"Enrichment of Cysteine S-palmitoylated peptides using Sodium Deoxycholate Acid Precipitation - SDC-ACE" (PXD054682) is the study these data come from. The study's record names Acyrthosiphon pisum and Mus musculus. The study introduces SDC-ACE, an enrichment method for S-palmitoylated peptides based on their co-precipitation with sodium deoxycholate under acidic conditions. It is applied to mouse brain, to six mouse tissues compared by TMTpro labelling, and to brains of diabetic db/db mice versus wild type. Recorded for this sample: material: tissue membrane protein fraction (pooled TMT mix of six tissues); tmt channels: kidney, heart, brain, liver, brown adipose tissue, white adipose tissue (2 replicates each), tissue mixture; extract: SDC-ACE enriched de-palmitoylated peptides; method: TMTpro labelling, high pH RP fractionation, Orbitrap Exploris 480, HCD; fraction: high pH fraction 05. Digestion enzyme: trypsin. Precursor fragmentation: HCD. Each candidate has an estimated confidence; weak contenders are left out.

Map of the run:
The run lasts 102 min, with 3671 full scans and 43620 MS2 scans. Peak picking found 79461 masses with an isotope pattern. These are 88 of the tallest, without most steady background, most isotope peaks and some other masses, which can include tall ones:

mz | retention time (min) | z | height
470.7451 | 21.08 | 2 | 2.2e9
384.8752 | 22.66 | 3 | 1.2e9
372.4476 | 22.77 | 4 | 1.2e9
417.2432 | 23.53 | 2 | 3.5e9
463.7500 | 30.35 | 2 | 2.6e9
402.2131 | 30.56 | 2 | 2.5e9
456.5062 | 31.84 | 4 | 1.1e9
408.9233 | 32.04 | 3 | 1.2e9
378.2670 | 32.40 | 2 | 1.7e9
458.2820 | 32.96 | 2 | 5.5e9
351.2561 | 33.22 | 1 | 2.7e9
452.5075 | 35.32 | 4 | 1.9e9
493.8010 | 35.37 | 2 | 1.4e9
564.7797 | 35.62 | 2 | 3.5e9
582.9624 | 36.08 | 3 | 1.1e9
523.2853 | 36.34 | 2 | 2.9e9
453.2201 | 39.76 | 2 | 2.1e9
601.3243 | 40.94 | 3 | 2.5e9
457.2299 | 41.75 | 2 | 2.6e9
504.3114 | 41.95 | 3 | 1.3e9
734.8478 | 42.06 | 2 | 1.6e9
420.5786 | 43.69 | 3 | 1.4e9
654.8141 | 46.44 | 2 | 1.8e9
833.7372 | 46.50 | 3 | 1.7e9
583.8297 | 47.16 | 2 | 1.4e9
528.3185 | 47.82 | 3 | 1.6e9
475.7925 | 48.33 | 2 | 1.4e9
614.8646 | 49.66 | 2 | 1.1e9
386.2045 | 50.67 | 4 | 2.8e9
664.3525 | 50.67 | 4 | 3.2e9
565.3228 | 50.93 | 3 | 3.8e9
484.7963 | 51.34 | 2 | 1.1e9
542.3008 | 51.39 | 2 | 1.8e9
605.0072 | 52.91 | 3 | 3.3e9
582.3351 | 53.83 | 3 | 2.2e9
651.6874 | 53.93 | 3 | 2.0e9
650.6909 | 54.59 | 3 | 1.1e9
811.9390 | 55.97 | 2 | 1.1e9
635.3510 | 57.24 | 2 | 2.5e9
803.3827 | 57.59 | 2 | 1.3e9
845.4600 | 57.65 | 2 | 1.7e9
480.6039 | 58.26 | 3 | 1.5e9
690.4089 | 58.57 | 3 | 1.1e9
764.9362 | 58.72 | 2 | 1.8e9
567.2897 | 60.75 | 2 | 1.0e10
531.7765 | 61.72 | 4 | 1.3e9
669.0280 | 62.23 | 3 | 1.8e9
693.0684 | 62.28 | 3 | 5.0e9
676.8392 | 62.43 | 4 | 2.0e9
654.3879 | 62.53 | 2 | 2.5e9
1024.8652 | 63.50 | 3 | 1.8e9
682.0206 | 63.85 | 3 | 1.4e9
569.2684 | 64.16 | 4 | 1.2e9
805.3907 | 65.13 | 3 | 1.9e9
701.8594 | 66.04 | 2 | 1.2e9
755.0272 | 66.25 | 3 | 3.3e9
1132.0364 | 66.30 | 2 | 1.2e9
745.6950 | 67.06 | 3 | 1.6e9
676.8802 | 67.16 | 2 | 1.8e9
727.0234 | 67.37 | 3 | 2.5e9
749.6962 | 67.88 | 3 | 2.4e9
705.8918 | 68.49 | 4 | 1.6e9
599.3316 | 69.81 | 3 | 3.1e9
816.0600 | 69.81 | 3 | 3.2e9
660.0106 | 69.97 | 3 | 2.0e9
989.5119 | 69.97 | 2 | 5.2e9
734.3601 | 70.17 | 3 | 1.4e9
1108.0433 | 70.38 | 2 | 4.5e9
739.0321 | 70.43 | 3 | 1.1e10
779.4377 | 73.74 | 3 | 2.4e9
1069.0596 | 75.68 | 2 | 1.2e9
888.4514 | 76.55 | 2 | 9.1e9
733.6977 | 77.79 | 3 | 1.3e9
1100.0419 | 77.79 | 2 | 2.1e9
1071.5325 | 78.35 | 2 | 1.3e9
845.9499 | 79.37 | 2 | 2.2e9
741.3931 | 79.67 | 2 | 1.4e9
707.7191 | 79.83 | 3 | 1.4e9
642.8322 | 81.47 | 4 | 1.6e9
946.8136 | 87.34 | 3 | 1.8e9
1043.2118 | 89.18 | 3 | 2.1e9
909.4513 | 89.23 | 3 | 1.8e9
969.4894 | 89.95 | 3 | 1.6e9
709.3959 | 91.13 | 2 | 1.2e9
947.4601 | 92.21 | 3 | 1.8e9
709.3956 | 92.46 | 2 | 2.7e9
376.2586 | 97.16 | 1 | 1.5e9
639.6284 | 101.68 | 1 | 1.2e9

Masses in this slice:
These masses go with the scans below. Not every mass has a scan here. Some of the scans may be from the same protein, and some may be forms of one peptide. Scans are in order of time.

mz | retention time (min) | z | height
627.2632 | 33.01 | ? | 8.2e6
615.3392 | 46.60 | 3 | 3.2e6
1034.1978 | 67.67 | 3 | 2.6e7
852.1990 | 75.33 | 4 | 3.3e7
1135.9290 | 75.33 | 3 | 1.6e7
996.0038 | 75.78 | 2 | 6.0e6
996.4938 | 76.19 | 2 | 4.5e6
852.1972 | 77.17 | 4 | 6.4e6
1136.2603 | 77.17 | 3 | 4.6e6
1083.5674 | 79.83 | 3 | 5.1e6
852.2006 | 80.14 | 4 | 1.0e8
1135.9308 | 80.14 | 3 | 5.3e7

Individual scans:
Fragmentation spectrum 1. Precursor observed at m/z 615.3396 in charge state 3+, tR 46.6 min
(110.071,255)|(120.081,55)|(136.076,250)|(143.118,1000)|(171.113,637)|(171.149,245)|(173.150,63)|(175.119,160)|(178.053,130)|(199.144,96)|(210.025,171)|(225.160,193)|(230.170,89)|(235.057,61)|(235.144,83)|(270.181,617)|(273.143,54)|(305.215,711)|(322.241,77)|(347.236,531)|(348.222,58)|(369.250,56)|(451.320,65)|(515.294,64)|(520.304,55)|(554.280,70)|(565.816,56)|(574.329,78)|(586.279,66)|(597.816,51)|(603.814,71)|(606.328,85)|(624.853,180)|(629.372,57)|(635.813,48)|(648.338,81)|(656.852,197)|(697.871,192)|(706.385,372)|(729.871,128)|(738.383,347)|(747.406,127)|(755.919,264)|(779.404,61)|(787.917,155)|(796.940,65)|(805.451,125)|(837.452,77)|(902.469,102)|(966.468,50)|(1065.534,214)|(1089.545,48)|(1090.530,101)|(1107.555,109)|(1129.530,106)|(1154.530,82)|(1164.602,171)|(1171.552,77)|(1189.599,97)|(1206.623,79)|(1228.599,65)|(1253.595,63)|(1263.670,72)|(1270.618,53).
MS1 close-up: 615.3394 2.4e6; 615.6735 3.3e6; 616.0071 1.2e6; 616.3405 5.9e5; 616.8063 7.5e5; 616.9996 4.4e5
Best candidate: (+304.21)-GIVVYTGDRTVM(+15.99)GR
Chance of being right: 60%
Fragment matches:
175.119: y_1
1171.552: y_10
586.279: y_10^2
1270.618: y_11
635.813: y_11^2
515.294: y_5-CH4SO
1107.555: y_10-CH4SO
1154.530: y_10-NH3
554.280: y_10-CH4SO^2
1206.623: y_11-CH4SO
1253.595: y_11-NH3
603.814: y_11-CH4SO^2
624.853: b_9-NH3^2
136.076: imm. Y
305.215: intact tag

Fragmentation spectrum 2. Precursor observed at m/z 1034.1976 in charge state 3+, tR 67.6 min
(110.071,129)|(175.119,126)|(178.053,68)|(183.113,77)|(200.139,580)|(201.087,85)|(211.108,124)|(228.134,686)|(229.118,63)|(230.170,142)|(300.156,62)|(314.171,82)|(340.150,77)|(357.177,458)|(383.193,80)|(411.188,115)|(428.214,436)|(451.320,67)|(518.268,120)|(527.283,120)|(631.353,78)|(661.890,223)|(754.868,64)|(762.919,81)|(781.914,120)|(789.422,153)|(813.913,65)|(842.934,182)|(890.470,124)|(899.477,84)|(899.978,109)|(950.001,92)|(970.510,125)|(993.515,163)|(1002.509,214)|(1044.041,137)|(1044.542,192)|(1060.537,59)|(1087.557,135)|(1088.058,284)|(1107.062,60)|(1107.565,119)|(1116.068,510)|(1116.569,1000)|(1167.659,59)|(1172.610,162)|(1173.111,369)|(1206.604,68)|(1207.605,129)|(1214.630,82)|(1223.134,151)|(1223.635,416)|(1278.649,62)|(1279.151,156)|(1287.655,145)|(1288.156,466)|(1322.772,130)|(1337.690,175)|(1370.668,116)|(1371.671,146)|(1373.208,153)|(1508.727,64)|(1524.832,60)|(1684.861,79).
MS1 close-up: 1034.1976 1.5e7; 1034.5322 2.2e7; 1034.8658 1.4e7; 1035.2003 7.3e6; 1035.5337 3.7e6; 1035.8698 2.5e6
Best candidate: NLEAVETLGSTSTIC(+57.02)SDK(+304.21)TGTLTQNR
Chance of being right: 99%
Fragment matches:
175.119: y_1
518.268: y_4
631.353: y_5
789.422: y_7
890.470: y_8
1322.772: y_9
661.890: y_9^2
1524.832: y_11
762.919: y_11^2
1684.861: y_12
842.934: y_12^2
899.477: y_13^2
950.001: y_14^2
993.515: y_15^2
1044.041: y_16^2
1087.557: y_17^2
1116.068: y_18^2
1172.610: y_19^2
1223.134: y_20^2
1287.655: y_21^2
228.134: b_2
357.177: b_3
428.214: b_4
527.283: b_5
1107.062: y_18-H2O^2
1214.630: y_20-NH3^2
1278.649: y_21-H2O^2
1279.151: y_21-NH3^2
211.108: b_2-NH3
340.150: b_3-NH3
411.188: b_4-NH3
200.139: a_2
201.087: int EA
229.118: int VE
300.156: int EAV
314.171: int LEA
899.978: y_13^2 13C
1044.542: y_16^2 13C
1088.058: y_17^2 13C
1107.565: y_18-H2O^2 13C
1116.569: y_18^2 13C
1173.111: y_19^2 13C
1223.635: y_20^2 13C

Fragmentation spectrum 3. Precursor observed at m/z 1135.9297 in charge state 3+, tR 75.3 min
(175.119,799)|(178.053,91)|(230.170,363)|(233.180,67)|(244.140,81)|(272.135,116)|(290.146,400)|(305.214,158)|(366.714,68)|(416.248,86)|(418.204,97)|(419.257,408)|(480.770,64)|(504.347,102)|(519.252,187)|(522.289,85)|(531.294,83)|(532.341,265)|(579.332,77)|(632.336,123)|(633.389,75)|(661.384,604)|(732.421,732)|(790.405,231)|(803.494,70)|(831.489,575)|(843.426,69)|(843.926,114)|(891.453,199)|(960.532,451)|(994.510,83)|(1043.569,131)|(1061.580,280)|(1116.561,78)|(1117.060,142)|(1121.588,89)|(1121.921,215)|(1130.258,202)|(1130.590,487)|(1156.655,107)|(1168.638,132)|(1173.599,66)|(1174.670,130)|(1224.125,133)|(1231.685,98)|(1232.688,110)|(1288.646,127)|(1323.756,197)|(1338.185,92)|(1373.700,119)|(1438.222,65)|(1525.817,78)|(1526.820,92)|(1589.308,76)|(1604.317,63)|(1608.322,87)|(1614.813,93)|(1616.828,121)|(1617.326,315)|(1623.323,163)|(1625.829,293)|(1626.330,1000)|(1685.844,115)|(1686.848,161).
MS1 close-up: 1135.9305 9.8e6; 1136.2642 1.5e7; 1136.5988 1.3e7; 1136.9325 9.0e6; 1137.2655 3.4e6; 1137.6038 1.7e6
Best candidate: (+304.21)-NLEAVETLGSTSTIC(+57.02)SDK(+304.21)TGTLTQN(+0.98)R
Chance of being right: 98%
Fragment matches:
175.119: y_1
290.146: y_2
418.204: y_3
519.252: y_4
632.336: y_5
790.405: y_7
891.453: y_8
1323.756: y_9
1525.817: y_11
1685.844: y_12
843.426: y_12^2
1116.561: y_18^2
419.257: b_1
532.341: b_2
661.384: b_3
732.421: b_4
831.489: b_5
960.532: b_6
1061.580: b_7
1174.670: b_8
1231.685: b_9
272.135: y_2-H2O
1043.569: b_7-H2O
1156.655: b_8-H2O
504.347: a_2
633.389: a_3
803.494: a_5
1130.258: parent-NH3^3
305.214: intact tag
843.926: y_12^2 13C
1117.060: y_18^2 13C
1130.590: parent-NH3^3 13C
1232.688: b_9 13C
1526.820: y_11 13C
1686.848: y_12 13C

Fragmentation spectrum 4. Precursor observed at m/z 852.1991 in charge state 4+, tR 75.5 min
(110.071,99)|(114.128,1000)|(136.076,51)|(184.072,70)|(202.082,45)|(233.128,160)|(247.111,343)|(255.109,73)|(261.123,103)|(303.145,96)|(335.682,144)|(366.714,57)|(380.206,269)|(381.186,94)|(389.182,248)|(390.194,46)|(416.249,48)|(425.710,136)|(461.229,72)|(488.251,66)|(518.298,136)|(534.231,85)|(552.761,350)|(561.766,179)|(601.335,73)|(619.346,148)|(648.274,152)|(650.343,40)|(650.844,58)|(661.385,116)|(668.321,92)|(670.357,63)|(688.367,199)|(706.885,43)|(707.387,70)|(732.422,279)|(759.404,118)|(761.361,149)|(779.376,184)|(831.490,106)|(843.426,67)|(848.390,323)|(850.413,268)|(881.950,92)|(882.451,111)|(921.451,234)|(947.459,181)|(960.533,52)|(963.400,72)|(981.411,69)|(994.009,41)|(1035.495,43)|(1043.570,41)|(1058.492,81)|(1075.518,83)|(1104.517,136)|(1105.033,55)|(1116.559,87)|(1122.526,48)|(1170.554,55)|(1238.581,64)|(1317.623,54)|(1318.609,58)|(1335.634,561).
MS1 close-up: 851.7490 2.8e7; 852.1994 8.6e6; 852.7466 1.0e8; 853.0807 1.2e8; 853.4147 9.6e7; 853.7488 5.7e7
The same neutral mass as scan 3, at another charge and at about the same time. Recurring here: scan 3's b_3, b_4, b_5, b_6, y_12^2 and y_18^2.
Best candidate: (+304.21)-NLEAVETLGSTSTIC(+57.02)SDK(+304.21)TGTLTQN(+0.98)R
Chance of being right: 75%
Other possibilities: (+304.21)-NLEAVETLGSTSTIC(+57.02)SDK(+304.21)TGTLTQ(+0.98)NR [10%]
Same sequence; the site is what is uncertain.
Fragment matches for the first candidate:
843.426: y_12^2
994.009: y_15^2
1116.559: y_18^2
661.385: b_3
732.422: b_4
831.490: b_5
960.533: b_6
1043.570: b_7-H2O

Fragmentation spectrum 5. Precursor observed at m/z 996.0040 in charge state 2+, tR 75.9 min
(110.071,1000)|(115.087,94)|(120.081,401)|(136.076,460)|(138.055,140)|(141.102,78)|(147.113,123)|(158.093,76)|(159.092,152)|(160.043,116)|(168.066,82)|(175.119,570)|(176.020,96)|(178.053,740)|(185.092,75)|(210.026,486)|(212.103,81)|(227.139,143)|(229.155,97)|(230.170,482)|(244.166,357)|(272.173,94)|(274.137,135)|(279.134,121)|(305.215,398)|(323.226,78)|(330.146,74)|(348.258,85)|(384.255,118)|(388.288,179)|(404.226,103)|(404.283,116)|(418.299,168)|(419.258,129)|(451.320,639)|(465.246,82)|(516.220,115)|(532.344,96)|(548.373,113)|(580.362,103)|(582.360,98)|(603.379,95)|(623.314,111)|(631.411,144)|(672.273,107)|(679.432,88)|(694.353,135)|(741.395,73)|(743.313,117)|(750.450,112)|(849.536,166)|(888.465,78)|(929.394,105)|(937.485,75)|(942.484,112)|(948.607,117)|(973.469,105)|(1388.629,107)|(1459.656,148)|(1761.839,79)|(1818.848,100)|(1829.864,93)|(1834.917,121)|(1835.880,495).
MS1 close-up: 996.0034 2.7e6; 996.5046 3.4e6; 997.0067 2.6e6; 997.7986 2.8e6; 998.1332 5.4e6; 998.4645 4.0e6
Best candidate: (+304.21)-NIAFFSTNC(+57.02)VEGTAR
Chance of being right: 90%
Fragment matches:
175.119: y_1
404.226: y_4
1388.629: y_12
1459.656: y_13
419.258: b_1
532.344: b_2
603.379: b_3
750.450: b_4
158.093: y_1-NH3
120.081: imm. F
305.215: intact tag

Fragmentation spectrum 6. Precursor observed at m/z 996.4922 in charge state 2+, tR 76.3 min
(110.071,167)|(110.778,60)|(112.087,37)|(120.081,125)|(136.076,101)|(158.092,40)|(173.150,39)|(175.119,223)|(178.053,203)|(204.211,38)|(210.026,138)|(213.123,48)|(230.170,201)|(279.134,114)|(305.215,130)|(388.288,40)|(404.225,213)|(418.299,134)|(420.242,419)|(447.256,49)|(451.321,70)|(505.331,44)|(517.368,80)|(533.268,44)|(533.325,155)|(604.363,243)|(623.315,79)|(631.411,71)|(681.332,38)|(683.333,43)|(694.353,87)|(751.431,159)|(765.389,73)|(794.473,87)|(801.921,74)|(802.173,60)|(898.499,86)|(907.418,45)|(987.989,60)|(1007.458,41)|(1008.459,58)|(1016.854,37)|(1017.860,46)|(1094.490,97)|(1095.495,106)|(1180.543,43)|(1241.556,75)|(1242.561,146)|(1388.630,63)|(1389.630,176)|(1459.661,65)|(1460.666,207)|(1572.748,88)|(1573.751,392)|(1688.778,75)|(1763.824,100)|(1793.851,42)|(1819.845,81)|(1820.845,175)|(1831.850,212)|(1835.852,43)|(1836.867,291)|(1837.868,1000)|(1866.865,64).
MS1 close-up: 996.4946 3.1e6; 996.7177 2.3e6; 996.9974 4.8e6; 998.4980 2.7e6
Against scan 5, this peptide measures about 0.98 Da heavier. Shared peaks include scan 5's y_1, y_4, y_12 and y_13. Shifted by that mass: scan 5's b_1 to 420.242, b_2 to 533.325, b_3 to 604.363, b_4 to 751.431.
Best candidate: (+304.21)-N(+0.98)IAFFSTNC(+57.02)VEGTAR
Chance of being right: 99%
Fragment matches:
175.119: y_1
404.225: y_4
533.268: y_5
1007.458: y_9
1094.490: y_10
1241.556: y_11
1388.630: y_12
1459.661: y_13
1572.748: y_14
420.242: b_1
533.325: b_2
604.363: b_3
751.431: b_4
898.499: b_5
158.092: y_1-NH3
505.331: a_2
987.989: parent-NH3^2
112.087: imm. R-NH3
120.081: imm. F
305.215: intact tag
1095.495: y_10 13C

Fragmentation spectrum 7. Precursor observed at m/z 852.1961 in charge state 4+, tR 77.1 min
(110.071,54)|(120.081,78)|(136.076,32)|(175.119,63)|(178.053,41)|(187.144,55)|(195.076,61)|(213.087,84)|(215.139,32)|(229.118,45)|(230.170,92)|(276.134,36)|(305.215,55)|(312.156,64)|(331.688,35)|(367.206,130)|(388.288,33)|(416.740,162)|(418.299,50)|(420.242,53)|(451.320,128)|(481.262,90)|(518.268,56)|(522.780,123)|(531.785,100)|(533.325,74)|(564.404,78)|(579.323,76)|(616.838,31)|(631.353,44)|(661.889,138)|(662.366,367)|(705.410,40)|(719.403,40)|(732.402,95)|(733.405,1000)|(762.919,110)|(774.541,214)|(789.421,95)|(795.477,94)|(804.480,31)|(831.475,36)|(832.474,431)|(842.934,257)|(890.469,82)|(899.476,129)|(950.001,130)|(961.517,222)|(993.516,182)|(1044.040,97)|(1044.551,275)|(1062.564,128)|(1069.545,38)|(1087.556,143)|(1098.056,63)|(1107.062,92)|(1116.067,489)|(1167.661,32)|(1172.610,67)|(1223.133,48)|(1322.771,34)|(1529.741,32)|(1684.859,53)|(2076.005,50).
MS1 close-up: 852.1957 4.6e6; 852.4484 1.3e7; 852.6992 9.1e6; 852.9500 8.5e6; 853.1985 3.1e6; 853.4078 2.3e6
Compared with scan 2, the neutral mass is about 305.18 Da heavier. Recurring here: that scan's y_13^2, y_14^2, y_15^2, y_16^2, y_17^2, y_18^2, y_19^2 and y_20^2. Shifted by that mass: that scan's b_2 to 533.325, b_3 to 662.366, b_4 to 733.405, b_5 to 832.474.
Best candidate: (+304.21)-N(+0.98)LEAVETLGSTSTIC(+57.02)SDK(+304.21)TGTLTQNR
Chance of being right: 99%
Fragment matches:
175.119: y_1
518.268: y_4
631.353: y_5
732.402: y_6
789.421: y_7
890.469: y_8
1322.771: y_9
661.889: y_9^2
719.403: y_10^2
762.919: y_11^2
1684.859: y_12
842.934: y_12^2
899.476: y_13^2
950.001: y_14^2
993.516: y_15^2
1044.040: y_16^2
1087.556: y_17^2
1116.067: y_18^2
1172.610: y_19^2
1223.133: y_20^2
420.242: b_1
533.325: b_2
662.366: b_3
733.405: b_4
832.474: b_5
961.517: b_6
1062.564: b_7
1107.062: y_18-H2O^2
1044.551: b_7-H2O
705.410: a_4
804.480: a_5
187.144: int TL-CO
215.139: int TL
229.118: int VE
305.215: intact tag

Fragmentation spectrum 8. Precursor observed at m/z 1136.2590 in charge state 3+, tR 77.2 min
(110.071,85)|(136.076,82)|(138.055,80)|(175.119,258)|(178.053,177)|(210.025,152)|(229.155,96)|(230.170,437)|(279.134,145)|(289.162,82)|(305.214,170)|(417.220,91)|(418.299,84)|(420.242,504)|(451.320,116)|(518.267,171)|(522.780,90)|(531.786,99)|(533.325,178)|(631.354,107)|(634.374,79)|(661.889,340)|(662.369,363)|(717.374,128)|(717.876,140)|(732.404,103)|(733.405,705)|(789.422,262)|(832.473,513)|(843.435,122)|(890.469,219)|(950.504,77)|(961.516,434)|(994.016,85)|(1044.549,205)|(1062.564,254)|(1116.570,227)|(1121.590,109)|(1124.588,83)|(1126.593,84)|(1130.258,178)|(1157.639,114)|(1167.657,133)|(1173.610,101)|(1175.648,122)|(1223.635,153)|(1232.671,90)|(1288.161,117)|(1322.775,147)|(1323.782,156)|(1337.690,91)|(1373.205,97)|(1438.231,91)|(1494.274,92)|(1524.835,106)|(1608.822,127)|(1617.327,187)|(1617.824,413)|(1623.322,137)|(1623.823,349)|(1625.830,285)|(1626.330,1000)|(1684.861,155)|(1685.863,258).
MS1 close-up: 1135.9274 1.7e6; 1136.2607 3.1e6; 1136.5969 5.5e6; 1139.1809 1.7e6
Best candidate: (+304.21)-N(+0.98)LEAVETLGSTSTIC(+57.02)SDK(+304.21)TGTLTQNR isolated at M+1
Chance of being right: 90%
Fragment matches:
175.119: y_1
289.162: y_2
417.220: y_3
518.267: y_4
631.354: y_5
732.404: y_6
789.422: y_7
890.469: y_8
1322.775: y_9
661.889: y_9^2
1524.835: y_11
1684.861: y_12
420.242: b_1
533.325: b_2
662.369: b_3
733.405: b_4
832.473: b_5
961.516: b_6
1062.564: b_7
1175.648: b_8
1232.671: b_9
1608.822: b_13
1337.690: b_20^2
1044.549: b_7-H2O
1157.639: b_8-H2O
634.374: a_3
1130.258: parent-NH3^3
305.214: intact tag
1323.782: y_9 13C
1685.863: y_12 13C

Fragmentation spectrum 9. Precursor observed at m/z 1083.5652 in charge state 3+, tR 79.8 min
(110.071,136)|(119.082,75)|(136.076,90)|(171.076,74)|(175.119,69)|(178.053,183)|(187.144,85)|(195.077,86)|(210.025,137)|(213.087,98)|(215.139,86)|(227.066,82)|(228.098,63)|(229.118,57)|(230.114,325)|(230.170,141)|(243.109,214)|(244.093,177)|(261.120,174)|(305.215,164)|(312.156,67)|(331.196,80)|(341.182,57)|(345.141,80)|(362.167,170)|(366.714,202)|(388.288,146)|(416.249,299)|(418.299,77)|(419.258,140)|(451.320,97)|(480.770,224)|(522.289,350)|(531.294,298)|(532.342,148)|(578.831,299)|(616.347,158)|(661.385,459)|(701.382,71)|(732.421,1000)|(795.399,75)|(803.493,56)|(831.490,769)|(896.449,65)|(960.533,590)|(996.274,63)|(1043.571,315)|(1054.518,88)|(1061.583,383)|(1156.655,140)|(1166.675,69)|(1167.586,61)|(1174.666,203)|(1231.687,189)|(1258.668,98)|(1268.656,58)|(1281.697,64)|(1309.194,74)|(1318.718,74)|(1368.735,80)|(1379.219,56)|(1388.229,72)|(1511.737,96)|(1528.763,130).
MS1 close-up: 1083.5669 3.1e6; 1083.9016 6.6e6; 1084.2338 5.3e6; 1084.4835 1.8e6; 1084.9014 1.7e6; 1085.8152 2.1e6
Compared with scan 3, the neutral mass is about 157.09 Da lighter. Recurring here: scan 3's b_2, b_3, b_4, b_5, b_6, b_7, b_8 and b_9. Moved by the same mass: that scan's y_4 to 362.167 (y_3 here), y_9 to 1166.675 (y_8 here), y_11 to 1368.735 (y_10 here), y_12 to 1528.763 (y_11 here).
Best candidate: (+304.21)-NLEAVETLGSTSTIC(+57.02)SDK(+304.21)TGTLTQN
Chance of being right: 99%
Fragment matches:
261.120: y_2
362.167: y_3
1166.675: y_8
1281.697: y_9
1368.735: y_10
1528.763: y_11
419.258: b_1
532.342: b_2
661.385: b_3
732.421: b_4
831.490: b_5
960.533: b_6
1061.583: b_7
1174.666: b_8
1231.687: b_9
1318.718: b_10
243.109: y_2-H2O
244.093: y_2-NH3
345.141: y_3-NH3
1511.737: y_11-NH3
1043.571: b_7-H2O
1156.655: b_8-H2O
1379.219: b_21-NH3^2
803.493: a_5
187.144: int TL-CO
215.139: int TL
229.118: int VE
230.114: int TQ
795.399: int C(+57.02)SDK(+304.21)
305.215: intact tag

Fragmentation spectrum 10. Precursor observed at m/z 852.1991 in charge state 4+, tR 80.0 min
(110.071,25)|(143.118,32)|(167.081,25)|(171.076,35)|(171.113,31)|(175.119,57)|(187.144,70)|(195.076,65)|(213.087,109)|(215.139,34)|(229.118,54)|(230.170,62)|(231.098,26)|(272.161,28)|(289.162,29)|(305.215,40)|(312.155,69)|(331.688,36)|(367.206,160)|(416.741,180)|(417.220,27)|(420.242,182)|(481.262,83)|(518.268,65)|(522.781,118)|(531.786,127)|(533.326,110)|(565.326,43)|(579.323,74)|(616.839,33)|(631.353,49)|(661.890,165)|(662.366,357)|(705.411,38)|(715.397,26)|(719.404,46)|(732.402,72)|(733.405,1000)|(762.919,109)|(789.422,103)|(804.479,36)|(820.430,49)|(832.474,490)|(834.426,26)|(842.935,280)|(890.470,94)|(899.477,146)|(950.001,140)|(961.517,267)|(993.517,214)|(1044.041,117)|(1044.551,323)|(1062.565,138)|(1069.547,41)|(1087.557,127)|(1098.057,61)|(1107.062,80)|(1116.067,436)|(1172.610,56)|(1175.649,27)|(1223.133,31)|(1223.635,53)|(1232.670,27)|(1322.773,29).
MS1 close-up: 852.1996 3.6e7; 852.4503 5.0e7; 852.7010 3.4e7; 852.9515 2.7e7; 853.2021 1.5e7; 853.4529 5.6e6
The same precursor as scan 7, but 3 min later. Recurring here: scan 7's y_13^2, y_14^2, y_15^2, y_16^2, y_17^2, y_18^2, y_19^2 and y_20^2.
Best candidate: (+304.21)-N(+0.98)LEAVETLGSTSTIC(+57.02)SDK(+304.21)TGTLTQNR
Chance of being right: 99%
Fragment matches:
175.119: y_1
289.162: y_2
417.220: y_3
518.268: y_4
631.353: y_5
732.402: y_6
789.422: y_7
890.470: y_8
1322.773: y_9
661.890: y_9^2
719.404: y_10^2
762.919: y_11^2
842.935: y_12^2
899.477: y_13^2
950.001: y_14^2
993.517: y_15^2
1044.041: y_16^2
1087.557: y_17^2
1116.067: y_18^2
1172.610: y_19^2
1223.133: y_20^2
420.242: b_1
533.326: b_2
662.366: b_3
733.405: b_4
832.474: b_5
961.517: b_6
1062.565: b_7
1175.649: b_8
1232.670: b_9
834.426: y_12-NH3^2
1107.062: y_18-H2O^2
715.397: b_4-H2O
1044.551: b_7-H2O
705.411: a_4
804.479: a_5
143.118: int AV-CO
171.113: int AV
187.144: int TL-CO
213.087: int ET-H2O
215.139: int TL
229.118: int VE
231.098: int ET
272.161: int TLG
305.215: intact tag
1223.635: y_20^2 13C

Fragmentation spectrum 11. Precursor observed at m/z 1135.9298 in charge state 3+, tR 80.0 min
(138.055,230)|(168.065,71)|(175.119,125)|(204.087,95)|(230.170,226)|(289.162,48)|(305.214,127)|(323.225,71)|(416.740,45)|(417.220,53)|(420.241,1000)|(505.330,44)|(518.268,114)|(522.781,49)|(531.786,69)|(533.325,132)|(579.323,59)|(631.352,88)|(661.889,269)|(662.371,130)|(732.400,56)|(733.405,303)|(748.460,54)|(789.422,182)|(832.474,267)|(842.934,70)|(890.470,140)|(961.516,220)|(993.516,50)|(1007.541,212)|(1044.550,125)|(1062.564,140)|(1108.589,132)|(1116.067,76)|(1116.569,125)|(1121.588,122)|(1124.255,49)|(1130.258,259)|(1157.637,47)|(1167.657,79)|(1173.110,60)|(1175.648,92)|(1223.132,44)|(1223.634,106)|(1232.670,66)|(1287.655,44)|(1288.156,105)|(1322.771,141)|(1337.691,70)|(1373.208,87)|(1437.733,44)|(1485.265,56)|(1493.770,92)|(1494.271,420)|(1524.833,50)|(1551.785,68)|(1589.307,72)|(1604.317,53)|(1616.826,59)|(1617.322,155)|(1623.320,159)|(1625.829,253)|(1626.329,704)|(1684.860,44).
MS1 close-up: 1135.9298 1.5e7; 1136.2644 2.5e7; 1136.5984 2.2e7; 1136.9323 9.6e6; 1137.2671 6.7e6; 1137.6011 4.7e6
The same neutral mass as scan 10, at another charge and at about the same time. The peaks in common include that scan's y_7, y_8, y_9, y_9^2, y_12^2, y_15^2, y_18^2 and y_20^2.
Best candidate: (+304.21)-N(+0.98)LEAVETLGSTSTIC(+57.02)SDK(+304.21)TGTLTQNR
Chance of being right: 99%
Fragment matches:
175.119: y_1
289.162: y_2
417.220: y_3
518.268: y_4
631.352: y_5
732.400: y_6
789.422: y_7
890.470: y_8
1322.771: y_9
661.889: y_9^2
1524.833: y_11
1684.860: y_12
842.934: y_12^2
993.516: y_15^2
1116.067: y_18^2
1223.132: y_20^2
1287.655: y_21^2
1493.770: y_25^2
420.241: b_1
533.325: b_2
662.371: b_3
733.405: b_4
832.474: b_5
961.516: b_6
1062.564: b_7
1175.648: b_8
1232.670: b_9
1337.691: b_20^2
1485.265: y_25-NH3^2
1044.550: b_7-H2O
1157.637: b_8-H2O
505.330: a_2
1130.258: parent-NH3^3
305.214: intact tag
1116.569: y_18^2 13C
1223.634: y_20^2 13C
1288.156: y_21^2 13C

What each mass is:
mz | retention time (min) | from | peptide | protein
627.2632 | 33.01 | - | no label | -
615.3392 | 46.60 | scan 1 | (+304.21)-GIVVYTGDRTVM(+15.99)GR (uncertain) | Atp1a1, if the peptide is right
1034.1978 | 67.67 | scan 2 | NLEAVETLGSTSTIC(+57.02)SDK(+304.21)TGTLTQNR | Atp1a1 (or a close relative)
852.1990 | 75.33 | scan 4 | (+304.21)-NLEAVETLGSTSTIC(+57.02)SDK(+304.21)TGTLTQN(+0.98)R (site uncertain) | Atp1a1 (or a close relative)
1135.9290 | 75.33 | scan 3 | (+304.21)-NLEAVETLGSTSTIC(+57.02)SDK(+304.21)TGTLTQN(+0.98)R | Atp1a1 (or a close relative)
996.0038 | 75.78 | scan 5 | (+304.21)-NIAFFSTNC(+57.02)VEGTAR | Atp1a1
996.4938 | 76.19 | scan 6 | (+304.21)-N(+0.98)IAFFSTNC(+57.02)VEGTAR | Atp1a1
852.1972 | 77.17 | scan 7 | (+304.21)-N(+0.98)LEAVETLGSTSTIC(+57.02)SDK(+304.21)TGTLTQNR | Atp1a1 (or a close relative)
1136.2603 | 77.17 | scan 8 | (+304.21)-N(+0.98)LEAVETLGSTSTIC(+57.02)SDK(+304.21)TGTLTQNR isolated at M+1 | Atp1a1 (or a close relative)
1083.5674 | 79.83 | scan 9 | (+304.21)-NLEAVETLGSTSTIC(+57.02)SDK(+304.21)TGTLTQN | Atp1a1 (or a close relative)
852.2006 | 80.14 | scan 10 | (+304.21)-N(+0.98)LEAVETLGSTSTIC(+57.02)SDK(+304.21)TGTLTQNR | Atp1a1 (or a close relative)
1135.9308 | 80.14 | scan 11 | (+304.21)-N(+0.98)LEAVETLGSTSTIC(+57.02)SDK(+304.21)TGTLTQNR | Atp1a1 (or a close relative)

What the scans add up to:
- Scans 2, 3, 4, 5, 6, 7, 8, 9, 10 and 11: 3 peptides of Sodium/potassium-transporting ATPase subunit alpha-1 (Atp1a1, Q8VDN2). These scans cover residues 241-255 and 360-385 of its 1023 residues. 2 of the peptides could also come from a close relative. Scan 1 may belong here too.